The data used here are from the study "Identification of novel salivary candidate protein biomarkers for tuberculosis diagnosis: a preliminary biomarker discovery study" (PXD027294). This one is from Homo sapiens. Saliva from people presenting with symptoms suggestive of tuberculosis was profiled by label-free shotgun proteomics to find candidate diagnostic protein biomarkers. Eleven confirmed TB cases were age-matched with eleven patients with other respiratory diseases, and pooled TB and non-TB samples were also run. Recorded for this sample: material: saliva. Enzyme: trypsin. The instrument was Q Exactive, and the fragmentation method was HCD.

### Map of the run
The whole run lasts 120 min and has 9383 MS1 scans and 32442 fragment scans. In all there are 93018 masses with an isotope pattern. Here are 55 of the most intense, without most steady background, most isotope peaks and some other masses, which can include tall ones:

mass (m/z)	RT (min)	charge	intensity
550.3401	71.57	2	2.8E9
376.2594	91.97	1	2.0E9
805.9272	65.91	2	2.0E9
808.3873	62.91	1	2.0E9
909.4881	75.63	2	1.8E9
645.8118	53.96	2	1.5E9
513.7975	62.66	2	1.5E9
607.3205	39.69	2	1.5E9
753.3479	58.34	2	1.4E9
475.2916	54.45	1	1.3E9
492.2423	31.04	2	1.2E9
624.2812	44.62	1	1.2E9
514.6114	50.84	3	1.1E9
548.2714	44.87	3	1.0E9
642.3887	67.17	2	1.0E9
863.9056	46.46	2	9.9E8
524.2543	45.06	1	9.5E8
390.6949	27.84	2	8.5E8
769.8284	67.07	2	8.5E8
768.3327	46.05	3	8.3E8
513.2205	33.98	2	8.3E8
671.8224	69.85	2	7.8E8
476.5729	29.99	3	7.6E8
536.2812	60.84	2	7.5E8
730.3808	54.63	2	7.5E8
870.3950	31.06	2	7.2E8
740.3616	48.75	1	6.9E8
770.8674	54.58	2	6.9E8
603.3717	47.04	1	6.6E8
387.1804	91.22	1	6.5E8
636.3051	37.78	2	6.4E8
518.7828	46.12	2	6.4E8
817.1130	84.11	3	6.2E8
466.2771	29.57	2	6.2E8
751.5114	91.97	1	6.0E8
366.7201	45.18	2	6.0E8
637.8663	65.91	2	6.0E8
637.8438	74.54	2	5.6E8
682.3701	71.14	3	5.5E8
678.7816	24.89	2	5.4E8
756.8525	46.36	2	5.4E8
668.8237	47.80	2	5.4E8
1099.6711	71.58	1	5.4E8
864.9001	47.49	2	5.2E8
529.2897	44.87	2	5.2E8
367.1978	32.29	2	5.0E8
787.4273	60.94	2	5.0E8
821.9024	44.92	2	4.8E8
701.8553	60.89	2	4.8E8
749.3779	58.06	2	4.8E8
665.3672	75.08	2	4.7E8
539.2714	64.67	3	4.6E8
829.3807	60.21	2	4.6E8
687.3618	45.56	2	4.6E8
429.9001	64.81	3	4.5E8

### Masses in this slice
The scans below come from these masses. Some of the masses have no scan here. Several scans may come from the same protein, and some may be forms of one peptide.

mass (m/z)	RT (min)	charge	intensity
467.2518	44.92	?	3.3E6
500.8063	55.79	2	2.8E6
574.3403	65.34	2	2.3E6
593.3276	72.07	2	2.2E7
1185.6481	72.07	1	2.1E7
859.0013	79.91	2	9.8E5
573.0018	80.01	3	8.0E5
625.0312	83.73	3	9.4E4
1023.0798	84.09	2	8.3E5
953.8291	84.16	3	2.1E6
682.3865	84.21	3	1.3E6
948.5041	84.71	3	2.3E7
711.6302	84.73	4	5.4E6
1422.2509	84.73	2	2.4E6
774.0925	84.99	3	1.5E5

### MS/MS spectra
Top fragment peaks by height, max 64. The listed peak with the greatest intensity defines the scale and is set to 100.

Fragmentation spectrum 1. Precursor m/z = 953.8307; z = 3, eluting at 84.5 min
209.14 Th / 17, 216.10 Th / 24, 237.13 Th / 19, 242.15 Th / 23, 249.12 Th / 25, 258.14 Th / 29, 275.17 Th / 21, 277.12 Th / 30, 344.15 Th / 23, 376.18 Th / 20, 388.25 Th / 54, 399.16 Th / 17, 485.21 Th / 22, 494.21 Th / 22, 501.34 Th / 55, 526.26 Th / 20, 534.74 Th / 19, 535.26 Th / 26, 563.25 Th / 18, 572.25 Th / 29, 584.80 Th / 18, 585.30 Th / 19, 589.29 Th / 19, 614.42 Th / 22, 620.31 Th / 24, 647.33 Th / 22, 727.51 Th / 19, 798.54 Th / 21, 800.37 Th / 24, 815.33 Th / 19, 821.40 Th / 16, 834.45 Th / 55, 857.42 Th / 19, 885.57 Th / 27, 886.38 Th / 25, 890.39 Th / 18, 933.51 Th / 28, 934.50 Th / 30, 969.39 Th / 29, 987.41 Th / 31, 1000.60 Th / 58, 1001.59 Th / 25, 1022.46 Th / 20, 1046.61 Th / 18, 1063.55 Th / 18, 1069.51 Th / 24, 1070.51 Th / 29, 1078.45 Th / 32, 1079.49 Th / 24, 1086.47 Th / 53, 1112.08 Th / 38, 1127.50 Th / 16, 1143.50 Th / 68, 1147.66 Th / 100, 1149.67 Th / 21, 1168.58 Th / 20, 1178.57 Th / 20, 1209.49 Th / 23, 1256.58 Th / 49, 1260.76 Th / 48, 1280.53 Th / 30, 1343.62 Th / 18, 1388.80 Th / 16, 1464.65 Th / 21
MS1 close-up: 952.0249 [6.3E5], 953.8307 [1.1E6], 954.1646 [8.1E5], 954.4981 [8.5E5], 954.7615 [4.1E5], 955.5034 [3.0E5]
What each peak is: y2 = 275.17, y3 = 388.25, y4 = 501.34, y5 = 614.42, y6 = 727.51, y7 = 798.54, y8 = 885.57, y9 = 1000.60, y10 = 1147.66, y11 = 1260.76, y12 = 1388.80, b2 = 237.13, b8 = 815.33, b9 = 886.38, b10 = 987.41, b10++ = 494.21, b11 = 1086.47, b12 = 1143.50, b12++ = 572.25, b13 = 1256.58, b14 = 1343.62, b16++ = 800.37, y2-NH3 = 258.14, b6-H2O = 563.25, b8-H2O++ = 399.16, b10-H2O = 969.39, b10-H2O++ = 485.21, b11-H2O++ = 534.74, b20-H2O++ = 1022.46, a2 = 209.14, SQ internal = 216.10, QL internal = 242.15, SQQ internal = 344.15, LFD internal = 376.18
Proposed peptides: {"HVGTEGSM[Oxidation]ATVGLSQQLFDSALLLLQK": "fairly high"}

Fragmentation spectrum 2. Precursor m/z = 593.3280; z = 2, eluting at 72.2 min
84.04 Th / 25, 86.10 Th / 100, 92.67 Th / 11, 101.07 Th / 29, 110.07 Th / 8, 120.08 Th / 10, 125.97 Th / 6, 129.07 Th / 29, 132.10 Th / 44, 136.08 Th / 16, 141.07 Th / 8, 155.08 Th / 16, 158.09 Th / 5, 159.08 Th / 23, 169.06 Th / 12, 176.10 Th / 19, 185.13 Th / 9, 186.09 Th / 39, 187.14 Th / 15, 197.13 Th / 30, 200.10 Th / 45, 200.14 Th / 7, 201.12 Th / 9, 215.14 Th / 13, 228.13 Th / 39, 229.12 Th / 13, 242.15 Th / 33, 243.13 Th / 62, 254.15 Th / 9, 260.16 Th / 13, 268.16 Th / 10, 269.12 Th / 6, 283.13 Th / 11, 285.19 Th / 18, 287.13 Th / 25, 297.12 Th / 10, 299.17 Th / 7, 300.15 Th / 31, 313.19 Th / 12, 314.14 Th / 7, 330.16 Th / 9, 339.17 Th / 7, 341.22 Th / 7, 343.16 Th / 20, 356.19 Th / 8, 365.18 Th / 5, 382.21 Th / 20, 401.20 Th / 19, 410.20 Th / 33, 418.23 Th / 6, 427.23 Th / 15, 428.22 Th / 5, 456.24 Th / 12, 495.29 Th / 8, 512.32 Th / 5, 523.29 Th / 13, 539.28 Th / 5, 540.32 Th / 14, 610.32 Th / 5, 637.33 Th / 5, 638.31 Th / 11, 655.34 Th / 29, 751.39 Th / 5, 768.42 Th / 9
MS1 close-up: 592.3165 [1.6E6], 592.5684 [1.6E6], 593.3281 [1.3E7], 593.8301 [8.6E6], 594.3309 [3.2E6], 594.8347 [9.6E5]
What each peak is: y1 = 132.10, y2 = 260.16, y4 = 418.23, b2 = 129.07, b3 = 200.10, b4 = 313.19, b5 = 427.23, b6 = 540.32, b7 = 655.34, b8 = 768.42, y2-H2O = 242.15, y2-NH3 = 243.13, y3-H2O = 299.17, y3-NH3 = 300.15, y4-NH3 = 401.20, b5-NH3 = 410.20, b6-NH3 = 523.29, b7-H2O = 637.33, b7-NH3 = 638.31, a2 = 101.07, a4 = 285.19, a6 = 512.32, TG-H2O internal = 141.07, GQ-CO internal = 158.09, TG internal = 159.08, AL internal = 185.13, GQ internal = 186.09, IT-CO internal = 187.14, IT-H2O internal = 197.13, LN-CO internal = 200.14, LD-CO internal = 201.12, IT internal = 215.14, LN internal = 228.13, LD internal = 229.12, TGQ-H2O internal = 269.12, TGQ internal = 287.13, DIT internal = 330.16, LNL internal = 341.22, NLD internal = 343.16, GALN internal = 356.19, LNLD internal = 456.24, Q-NH3 immonium = 84.04, L/I immonium = 86.10
Proposed peptides: {"AGALNLDITGQL": "high"}

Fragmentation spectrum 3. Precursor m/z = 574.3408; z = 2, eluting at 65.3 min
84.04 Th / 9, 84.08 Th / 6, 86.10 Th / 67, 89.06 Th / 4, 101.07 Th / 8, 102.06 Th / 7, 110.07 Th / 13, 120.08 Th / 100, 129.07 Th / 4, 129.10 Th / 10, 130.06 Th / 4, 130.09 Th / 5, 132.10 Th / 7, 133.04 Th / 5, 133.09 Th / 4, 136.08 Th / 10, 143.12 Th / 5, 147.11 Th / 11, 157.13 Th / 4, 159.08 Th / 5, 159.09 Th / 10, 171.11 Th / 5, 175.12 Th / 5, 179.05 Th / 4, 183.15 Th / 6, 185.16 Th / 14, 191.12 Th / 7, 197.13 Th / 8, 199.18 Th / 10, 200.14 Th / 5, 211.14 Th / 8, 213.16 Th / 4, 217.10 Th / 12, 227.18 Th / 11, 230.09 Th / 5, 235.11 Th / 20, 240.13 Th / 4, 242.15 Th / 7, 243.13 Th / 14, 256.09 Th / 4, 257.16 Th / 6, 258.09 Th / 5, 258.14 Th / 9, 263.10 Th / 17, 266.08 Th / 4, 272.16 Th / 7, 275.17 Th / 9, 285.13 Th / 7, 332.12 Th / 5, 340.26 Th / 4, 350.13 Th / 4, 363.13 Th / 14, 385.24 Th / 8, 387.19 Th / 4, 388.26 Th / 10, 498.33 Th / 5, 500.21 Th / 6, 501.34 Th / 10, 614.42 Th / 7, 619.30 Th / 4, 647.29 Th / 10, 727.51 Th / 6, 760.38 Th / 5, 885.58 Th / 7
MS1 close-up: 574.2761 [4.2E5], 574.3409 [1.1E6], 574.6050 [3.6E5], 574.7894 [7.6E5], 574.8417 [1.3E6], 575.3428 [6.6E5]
Against scan 1, this peptide measures about 1711.80 Da lighter. Shared peaks include scan 1's y2, y3, y4, y5, y6 and y8.
What each peak is: y1 = 147.11, y2 = 275.17, y3 = 388.26, y4 = 501.34, y5 = 614.42, y6 = 727.51, y8 = 885.58, b2 = 263.10, b3 = 350.13, y1-H2O = 129.10, y1-NH3 = 130.09, y2-H2O = 257.16, y2-NH3 = 258.14, b3-H2O = 332.12, a2 = 235.11, SA internal = 159.08, LL-CO internal = 199.18, LL internal = 227.18, LQ internal = 242.15, SAL internal = 272.16, LLL internal = 340.26, SALL internal = 385.24, DSAL internal = 387.19, Q-NH3 immonium = 84.04, K-NH3 immonium = 84.08, L/I immonium = 86.10, Q immonium = 101.07, F immonium = 120.08
Proposed peptides: {"FDSALLLLQK": "high"}

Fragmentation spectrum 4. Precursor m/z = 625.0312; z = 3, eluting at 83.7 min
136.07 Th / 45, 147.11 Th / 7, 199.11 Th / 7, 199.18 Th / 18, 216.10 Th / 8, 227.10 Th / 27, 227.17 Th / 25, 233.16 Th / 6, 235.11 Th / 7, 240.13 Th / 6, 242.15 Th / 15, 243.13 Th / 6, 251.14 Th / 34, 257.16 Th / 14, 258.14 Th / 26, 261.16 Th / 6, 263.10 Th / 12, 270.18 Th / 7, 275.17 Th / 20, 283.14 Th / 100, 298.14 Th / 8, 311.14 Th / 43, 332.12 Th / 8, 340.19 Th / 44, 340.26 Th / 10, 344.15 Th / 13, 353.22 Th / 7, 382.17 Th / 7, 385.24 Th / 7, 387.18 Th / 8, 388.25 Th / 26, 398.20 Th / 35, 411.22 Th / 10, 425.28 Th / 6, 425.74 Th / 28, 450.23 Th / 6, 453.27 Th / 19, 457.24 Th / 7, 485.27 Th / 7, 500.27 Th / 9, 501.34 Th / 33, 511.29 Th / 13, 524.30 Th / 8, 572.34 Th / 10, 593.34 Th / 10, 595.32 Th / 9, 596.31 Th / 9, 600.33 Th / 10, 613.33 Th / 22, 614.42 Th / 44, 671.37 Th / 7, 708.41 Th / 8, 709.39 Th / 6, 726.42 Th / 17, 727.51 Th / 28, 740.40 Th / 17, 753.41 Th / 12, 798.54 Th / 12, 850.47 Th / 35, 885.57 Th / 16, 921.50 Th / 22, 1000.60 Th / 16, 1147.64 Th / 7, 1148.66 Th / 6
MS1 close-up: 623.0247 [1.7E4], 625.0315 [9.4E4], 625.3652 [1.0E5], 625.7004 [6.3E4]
Against scan 3, the neutral mass is about 725.40 Da heavier. The peaks in common include scan 3's y1, y2, y3, y4, y5, y6 and y8.
What each peak is: y1 = 147.11, y2 = 275.17, y3 = 388.25, y4 = 501.34, y5 = 614.42, y6 = 727.51, y7 = 798.54, y8 = 885.57, y9 = 1000.60, b3 = 270.18, b5 = 485.27, b6 = 613.33, b7 = 726.42, y2-H2O = 257.16, y2-NH3 = 258.14, y15-NH3++ = 850.47, b6-H2O = 595.32, b6-NH3 = 596.31, b7-H2O = 708.41, b7-NH3 = 709.39, LLL internal = 340.26, SQQ internal = 344.15, SALL internal = 385.24, DSAL internal = 387.18, LSQQ internal = 457.24
Proposed peptides: {"VGLSQQLFDSALLLLQK": "high"}

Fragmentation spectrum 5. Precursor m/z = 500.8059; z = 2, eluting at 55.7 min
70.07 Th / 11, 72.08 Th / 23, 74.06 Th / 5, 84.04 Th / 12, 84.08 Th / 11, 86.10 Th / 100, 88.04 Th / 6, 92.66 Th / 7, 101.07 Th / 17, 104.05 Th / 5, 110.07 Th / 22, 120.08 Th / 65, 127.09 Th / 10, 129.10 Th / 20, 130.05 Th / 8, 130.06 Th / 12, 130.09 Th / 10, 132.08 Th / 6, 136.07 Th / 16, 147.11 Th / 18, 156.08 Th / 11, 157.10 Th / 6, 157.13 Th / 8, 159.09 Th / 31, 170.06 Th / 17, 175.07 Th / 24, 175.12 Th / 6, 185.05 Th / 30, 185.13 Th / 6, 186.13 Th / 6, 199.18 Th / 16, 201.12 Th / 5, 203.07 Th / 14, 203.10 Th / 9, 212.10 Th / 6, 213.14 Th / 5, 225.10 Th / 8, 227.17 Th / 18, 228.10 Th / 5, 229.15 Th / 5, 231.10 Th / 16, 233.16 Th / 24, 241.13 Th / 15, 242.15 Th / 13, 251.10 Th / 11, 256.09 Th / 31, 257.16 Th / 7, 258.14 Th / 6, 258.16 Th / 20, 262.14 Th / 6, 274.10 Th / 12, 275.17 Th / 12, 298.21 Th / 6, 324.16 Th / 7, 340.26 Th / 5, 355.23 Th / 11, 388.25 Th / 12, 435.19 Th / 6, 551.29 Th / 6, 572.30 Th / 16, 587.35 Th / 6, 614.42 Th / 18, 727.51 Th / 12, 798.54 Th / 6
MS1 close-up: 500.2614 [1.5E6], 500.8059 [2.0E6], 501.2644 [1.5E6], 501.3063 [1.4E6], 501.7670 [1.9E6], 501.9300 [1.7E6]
Compared with scan 3, this peptide measures about 147.07 Da lighter. Recurring here: that scan's y1, y2, y3, y5 and y6. Shifted by that mass: scan 3's b3 to 203.07 (b2 here).
What each peak is: y1 = 147.11, y2 = 275.17, y3 = 388.25, y5 = 614.42, y6 = 727.51, y7 = 798.54, b2 = 203.07, b3 = 274.10, y1-H2O = 129.10, y1-NH3 = 130.09, y2-H2O = 257.16, b2-H2O = 185.05, b3-H2O = 256.09, a1 = 88.04, a2 = 175.07, ALL internal = 298.21, LLL internal = 340.26, LLQ internal = 355.23, Q-NH3 immonium = 84.04, K-NH3 immonium = 84.08, L/I immonium = 86.10, Q immonium = 101.07
Proposed peptides: {"DSALLLLQK": "high"}

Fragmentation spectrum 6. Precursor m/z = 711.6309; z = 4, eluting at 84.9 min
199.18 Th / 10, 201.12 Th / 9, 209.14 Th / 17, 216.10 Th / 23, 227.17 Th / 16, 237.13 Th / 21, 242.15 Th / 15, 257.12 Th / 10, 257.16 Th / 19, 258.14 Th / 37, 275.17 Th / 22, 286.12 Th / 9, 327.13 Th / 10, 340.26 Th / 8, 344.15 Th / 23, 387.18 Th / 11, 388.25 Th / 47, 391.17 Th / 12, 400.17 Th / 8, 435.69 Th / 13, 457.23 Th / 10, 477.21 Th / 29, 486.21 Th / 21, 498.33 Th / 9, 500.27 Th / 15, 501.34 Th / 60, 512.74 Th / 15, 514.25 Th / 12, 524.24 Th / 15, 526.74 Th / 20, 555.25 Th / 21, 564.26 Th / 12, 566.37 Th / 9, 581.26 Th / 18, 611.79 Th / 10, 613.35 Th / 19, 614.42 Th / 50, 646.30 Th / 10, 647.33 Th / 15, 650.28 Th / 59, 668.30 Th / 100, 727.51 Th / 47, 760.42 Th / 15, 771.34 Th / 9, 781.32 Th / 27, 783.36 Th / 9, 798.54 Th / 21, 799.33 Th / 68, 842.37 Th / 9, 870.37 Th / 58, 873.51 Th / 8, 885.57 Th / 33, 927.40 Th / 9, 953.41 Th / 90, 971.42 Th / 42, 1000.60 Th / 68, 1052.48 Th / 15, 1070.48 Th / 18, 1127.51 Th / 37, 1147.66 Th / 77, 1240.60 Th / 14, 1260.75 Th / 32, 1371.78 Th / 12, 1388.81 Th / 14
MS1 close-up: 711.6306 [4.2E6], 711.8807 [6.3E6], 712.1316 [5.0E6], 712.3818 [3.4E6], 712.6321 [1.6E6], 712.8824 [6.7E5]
Compared with scan 1, the neutral mass is about 15.98 Da lighter. Recurring here: scan 1's y5, y6, y7, y8, y9, y10, y11 and y12. Shifted by that mass, divided by the ion's charge: scan 1's b10 to 971.42, b10++ to 486.21, b11 to 1070.48, b12 to 1127.51, b12++ to 564.26.
What each peak is: y2 = 275.17, y3 = 388.25, y4 = 501.34, y5 = 614.42, y6 = 727.51, y7 = 798.54, y8 = 885.57, y9 = 1000.60, y10 = 1147.66, y11 = 1260.75, y12 = 1388.81, b2 = 237.13, b5 = 524.24, b6 = 581.26, b7 = 668.30, b8 = 799.33, b8++ = 400.17, b9 = 870.37, b9++ = 435.69, b10 = 971.42, b10++ = 486.21, b11 = 1070.48, b12 = 1127.51, b12++ = 564.26, b13 = 1240.60, y2-H2O = 257.16, y2-NH3 = 258.14, y12-NH3 = 1371.78, b7-H2O = 650.28, b8-H2O = 781.32, b8-H2O++ = 391.17, b10-H2O = 953.41, b10-H2O++ = 477.21, b11-H2O = 1052.48, b11-H2O++ = 526.74, b12-H2O++ = 555.25, b13-H2O++ = 611.79, a2 = 209.14, a8 = 771.34, LL-CO internal = 199.18, TV internal = 201.12, SQ internal = 216.10, LL internal = 227.17, QL internal = 242.15, QQ internal = 257.12, LLL internal = 340.26, SQQ internal = 344.15, VGTE internal = 387.18, LSQQ internal = 457.23
Proposed peptides: {"HVGTEGSMATVGLSQQLFDSALLLLQK": "high"}

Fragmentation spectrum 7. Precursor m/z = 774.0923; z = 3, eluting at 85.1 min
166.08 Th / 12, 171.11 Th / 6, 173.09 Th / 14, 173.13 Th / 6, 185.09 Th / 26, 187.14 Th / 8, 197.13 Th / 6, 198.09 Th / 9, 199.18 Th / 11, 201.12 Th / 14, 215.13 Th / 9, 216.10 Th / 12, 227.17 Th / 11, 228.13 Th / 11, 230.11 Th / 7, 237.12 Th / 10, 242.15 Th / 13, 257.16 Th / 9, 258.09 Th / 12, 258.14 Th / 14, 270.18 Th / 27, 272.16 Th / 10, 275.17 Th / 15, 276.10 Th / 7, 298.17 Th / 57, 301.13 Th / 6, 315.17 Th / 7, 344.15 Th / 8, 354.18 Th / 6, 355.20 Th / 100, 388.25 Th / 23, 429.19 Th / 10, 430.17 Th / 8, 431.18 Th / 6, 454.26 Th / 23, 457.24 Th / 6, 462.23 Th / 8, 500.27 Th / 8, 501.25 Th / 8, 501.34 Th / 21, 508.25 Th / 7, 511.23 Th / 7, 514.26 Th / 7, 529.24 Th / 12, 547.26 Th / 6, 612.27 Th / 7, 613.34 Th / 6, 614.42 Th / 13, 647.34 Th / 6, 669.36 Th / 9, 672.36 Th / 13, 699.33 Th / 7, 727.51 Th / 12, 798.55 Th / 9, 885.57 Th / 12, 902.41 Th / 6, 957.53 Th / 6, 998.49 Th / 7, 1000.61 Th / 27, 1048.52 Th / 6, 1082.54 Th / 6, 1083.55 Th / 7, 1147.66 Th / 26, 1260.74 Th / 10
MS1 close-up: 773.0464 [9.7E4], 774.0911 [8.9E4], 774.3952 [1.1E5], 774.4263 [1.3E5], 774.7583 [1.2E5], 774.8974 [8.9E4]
Relative to scan 4, the neutral mass is about 447.18 Da heavier. Shared peaks include scan 4's y2, y3, y4, y5, y6, y7, y8 and y9.
What each peak is: y2 = 275.17, y3 = 388.25, y4 = 501.34, y5 = 614.42, y6 = 727.51, y7 = 798.55, y8 = 885.57, y9 = 1000.61, y10 = 1147.66, y11 = 1260.74, b3 = 276.10, b6 = 547.26, y2-H2O = 257.16, y2-NH3 = 258.14, b3-H2O = 258.09, b5-H2O = 430.17, b6-H2O = 529.24, VGL internal = 270.18, ATV internal = 272.16, SQQ internal = 344.15, LSQQ internal = 457.24
Proposed peptides: {"GSMATVGLSQQLFDSALLLLQK": "high"}

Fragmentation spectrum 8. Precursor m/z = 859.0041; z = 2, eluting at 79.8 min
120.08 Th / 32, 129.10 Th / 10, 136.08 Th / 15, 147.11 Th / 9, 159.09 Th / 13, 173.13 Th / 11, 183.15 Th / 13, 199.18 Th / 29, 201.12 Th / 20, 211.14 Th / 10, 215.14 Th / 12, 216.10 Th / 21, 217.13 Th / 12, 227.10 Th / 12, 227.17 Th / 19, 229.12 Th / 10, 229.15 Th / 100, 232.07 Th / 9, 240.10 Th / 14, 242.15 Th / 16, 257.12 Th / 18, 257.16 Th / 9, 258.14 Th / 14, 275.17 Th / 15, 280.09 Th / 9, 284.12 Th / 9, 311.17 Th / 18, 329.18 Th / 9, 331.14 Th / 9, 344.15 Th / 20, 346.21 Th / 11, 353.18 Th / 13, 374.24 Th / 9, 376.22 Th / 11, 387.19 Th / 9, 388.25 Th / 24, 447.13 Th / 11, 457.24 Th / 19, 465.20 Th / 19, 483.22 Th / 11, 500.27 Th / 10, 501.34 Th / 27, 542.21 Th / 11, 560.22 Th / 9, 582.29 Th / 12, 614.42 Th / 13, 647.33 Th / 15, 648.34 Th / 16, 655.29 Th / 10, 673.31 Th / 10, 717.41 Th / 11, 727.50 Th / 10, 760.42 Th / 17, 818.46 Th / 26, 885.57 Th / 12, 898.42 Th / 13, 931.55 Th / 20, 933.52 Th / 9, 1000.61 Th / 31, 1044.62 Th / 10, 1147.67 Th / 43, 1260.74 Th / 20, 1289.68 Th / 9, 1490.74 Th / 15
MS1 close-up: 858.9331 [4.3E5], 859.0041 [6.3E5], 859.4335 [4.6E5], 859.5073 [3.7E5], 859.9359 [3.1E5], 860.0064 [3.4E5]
Against scan 4, the neutral mass is about 156.08 Da lighter. The peaks in common include that scan's y1, y2, y3, y4, y5, y6, y8 and y9. Moved by the same mass: that scan's b5 to 329.18 (b3 here).
What each peak is: y1 = 147.11, y2 = 275.17, y3 = 388.25, y4 = 501.34, y5 = 614.42, y6 = 727.50, y8 = 885.57, y9 = 1000.61, y10 = 1147.67, y11 = 1260.74, b2 = 201.12, b3 = 329.18, b4 = 457.24, y1-H2O = 129.10, y2-H2O = 257.16, y2-NH3 = 258.14, b3-H2O = 311.17, a2 = 173.13, SQQ internal = 344.15, DSAL internal = 387.19, F immonium = 120.08
Proposed peptides: {"LSQQLFDSALLLLQK": "fairly high"}

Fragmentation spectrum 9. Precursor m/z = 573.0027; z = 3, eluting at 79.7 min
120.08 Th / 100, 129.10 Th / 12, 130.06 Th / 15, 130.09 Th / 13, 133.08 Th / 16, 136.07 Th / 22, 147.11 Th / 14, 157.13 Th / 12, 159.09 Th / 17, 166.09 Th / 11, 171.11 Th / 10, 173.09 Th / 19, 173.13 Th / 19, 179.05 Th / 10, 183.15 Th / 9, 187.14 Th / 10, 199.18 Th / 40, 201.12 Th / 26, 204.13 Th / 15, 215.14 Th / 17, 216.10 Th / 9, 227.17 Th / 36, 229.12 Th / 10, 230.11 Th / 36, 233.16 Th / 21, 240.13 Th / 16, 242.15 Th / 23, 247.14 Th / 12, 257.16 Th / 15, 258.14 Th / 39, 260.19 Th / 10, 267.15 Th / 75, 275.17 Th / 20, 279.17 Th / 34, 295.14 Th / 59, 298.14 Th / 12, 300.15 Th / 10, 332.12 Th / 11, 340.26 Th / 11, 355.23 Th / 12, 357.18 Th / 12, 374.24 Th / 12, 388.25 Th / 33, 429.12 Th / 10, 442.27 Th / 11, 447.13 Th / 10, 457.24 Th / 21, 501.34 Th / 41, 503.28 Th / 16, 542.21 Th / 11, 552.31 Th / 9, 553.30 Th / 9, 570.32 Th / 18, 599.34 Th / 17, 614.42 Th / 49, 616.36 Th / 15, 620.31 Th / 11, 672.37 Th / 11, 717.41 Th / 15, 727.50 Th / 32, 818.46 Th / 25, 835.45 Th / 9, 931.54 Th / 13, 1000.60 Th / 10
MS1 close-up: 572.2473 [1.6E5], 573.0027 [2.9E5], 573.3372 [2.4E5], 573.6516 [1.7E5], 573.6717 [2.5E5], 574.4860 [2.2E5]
The same neutral mass as scan 8, in a different charge state and at about the same time. Shared peaks include that scan's b4, y1, y2, y3, y4, y5, y6 and y9.
What each peak is: y1 = 147.11, y2 = 275.17, y3 = 388.25, y4 = 501.34, y5 = 614.42, y6 = 727.50, y9 = 1000.60, b2 = 201.12, b4 = 457.24, b5 = 570.32, y1-H2O = 129.10, y1-NH3 = 130.09, y2-H2O = 257.16, y2-NH3 = 258.14, b5-H2O = 552.31, b5-NH3 = 553.30, a2 = 173.13, LLL internal = 340.26, LLQ internal = 355.23, F immonium = 120.08
Proposed peptides: {"LSQQLFDSALLLLQK": "high"}

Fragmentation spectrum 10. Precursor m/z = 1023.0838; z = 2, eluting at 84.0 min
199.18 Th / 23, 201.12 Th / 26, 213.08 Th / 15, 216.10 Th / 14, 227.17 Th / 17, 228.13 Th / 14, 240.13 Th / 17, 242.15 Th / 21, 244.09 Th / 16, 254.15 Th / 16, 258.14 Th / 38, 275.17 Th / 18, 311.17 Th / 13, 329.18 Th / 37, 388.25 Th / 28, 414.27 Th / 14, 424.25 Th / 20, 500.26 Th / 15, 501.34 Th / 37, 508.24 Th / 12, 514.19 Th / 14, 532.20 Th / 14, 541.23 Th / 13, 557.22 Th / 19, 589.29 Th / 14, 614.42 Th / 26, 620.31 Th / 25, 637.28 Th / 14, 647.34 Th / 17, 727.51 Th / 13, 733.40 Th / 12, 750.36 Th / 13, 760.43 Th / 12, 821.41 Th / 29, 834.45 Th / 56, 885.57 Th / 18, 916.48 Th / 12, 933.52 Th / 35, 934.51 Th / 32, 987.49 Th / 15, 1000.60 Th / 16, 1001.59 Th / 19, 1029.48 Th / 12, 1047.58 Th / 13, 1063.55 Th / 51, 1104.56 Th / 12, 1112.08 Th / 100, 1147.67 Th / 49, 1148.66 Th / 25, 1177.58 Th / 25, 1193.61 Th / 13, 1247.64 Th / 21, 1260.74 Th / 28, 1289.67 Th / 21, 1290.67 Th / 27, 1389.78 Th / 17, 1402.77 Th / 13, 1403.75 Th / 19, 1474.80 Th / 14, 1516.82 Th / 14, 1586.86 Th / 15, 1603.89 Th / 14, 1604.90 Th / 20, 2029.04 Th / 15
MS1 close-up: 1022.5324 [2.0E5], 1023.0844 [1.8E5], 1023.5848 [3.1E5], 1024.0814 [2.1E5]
Relative to scan 4, the neutral mass is about 172.08 Da heavier. The peaks in common include scan 4's y2, y3, y4, y5, y6, y8 and y9.
What each peak is: y2 = 275.17, y3 = 388.25, y4 = 501.34, y5 = 614.42, y6 = 727.51, y8 = 885.57, y9 = 1000.60, y10 = 1147.67, y11 = 1260.74, y14 = 1603.89, b4 = 329.18, b12 = 1247.64, y2-NH3 = 258.14, y14-NH3 = 1586.86, b3-H2O = 254.15, b4-H2O = 311.17, b5-H2O = 424.25, y14 13C = 1604.90
Proposed peptides: {"ATVGLSQQLFDSALLLLQK": "high"}

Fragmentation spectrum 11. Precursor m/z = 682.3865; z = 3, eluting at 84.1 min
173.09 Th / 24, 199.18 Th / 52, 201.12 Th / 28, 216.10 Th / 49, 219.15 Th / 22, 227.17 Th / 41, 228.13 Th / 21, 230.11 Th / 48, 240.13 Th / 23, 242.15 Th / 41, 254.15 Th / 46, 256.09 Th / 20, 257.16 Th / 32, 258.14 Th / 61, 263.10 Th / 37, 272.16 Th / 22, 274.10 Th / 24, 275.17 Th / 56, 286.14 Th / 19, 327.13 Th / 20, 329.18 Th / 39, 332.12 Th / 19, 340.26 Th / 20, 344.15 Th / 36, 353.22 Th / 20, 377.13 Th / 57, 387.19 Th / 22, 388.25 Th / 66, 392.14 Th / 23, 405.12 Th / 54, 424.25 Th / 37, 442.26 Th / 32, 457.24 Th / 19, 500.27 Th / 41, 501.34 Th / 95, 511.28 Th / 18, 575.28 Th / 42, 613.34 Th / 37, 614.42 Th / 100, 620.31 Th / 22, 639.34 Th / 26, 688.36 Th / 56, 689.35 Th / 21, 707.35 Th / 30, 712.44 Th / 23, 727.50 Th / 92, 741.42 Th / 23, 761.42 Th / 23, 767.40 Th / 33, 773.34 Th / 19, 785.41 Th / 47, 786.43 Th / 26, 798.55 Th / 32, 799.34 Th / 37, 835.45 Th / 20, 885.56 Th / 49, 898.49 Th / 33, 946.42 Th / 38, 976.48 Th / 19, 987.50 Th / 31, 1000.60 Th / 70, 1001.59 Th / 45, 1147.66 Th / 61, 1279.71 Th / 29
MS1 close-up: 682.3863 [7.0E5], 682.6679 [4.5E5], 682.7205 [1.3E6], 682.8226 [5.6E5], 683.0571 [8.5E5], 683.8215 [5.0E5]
The same neutral mass as scan 10, in a different charge state and at about the same time. Shared peaks include scan 10's y2, y3, y4, y5, y6, y8, y9 and y10.
What each peak is: y2 = 275.17, y3 = 388.25, y4 = 501.34, y5 = 614.42, y6 = 727.50, y7 = 798.55, y8 = 885.56, y9 = 1000.60, y10 = 1147.66, b2 = 173.09, b3 = 272.16, b4 = 329.18, b5 = 442.26, b8 = 785.41, b9 = 898.49, y2-H2O = 257.16, y2-NH3 = 258.14, b3-H2O = 254.15, b5-H2O = 424.25, b6-H2O = 511.28, b7-H2O = 639.34, b8-H2O = 767.40, LL-CO internal = 199.18, TV internal = 201.12, SQ internal = 216.10, LL internal = 227.17, QL internal = 242.15, DSA-H2O internal = 256.09, FD internal = 263.10, DSA internal = 274.10, LLL internal = 340.26, SQQ internal = 344.15, DSAL internal = 387.19, LSQQ internal = 457.24
Proposed peptides: {"ATVGLSQQLFDSALLLLQK": "fairly high"}

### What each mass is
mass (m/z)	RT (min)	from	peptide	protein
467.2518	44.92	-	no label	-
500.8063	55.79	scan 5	DSALLLLQK	BPIFB2
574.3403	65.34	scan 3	FDSALLLLQK	BPIFB2
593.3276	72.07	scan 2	AGALNLDITGQL	BPIFB2
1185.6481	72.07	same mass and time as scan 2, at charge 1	AGALNLDITGQL	BPIFB2
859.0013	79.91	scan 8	LSQQLFDSALLLLQK	BPIFB2
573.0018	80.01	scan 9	LSQQLFDSALLLLQK	BPIFB2
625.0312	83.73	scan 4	VGLSQQLFDSALLLLQK	BPIFB2
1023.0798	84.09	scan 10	ATVGLSQQLFDSALLLLQK	BPIFB2
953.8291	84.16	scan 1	HVGTEGSM[Oxidation]ATVGLSQQLFDSALLLLQK	BPIFB2
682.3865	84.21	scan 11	ATVGLSQQLFDSALLLLQK	BPIFB2
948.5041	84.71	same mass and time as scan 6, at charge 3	HVGTEGSMATVGLSQQLFDSALLLLQK	BPIFB2
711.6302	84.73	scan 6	HVGTEGSMATVGLSQQLFDSALLLLQK	BPIFB2
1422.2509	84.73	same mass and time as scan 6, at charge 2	HVGTEGSMATVGLSQQLFDSALLLLQK	BPIFB2
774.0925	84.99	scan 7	GSMATVGLSQQLFDSALLLLQK	BPIFB2

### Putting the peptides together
- Scans 1, 2, 3, 4, 5, 6, 7, 8, 9, 10 and 11: 8 peptides of BPI fold-containing family B member 2 (BPIFB2, Q8N4F0). These scans cover residues 247-285 of its 458 residues.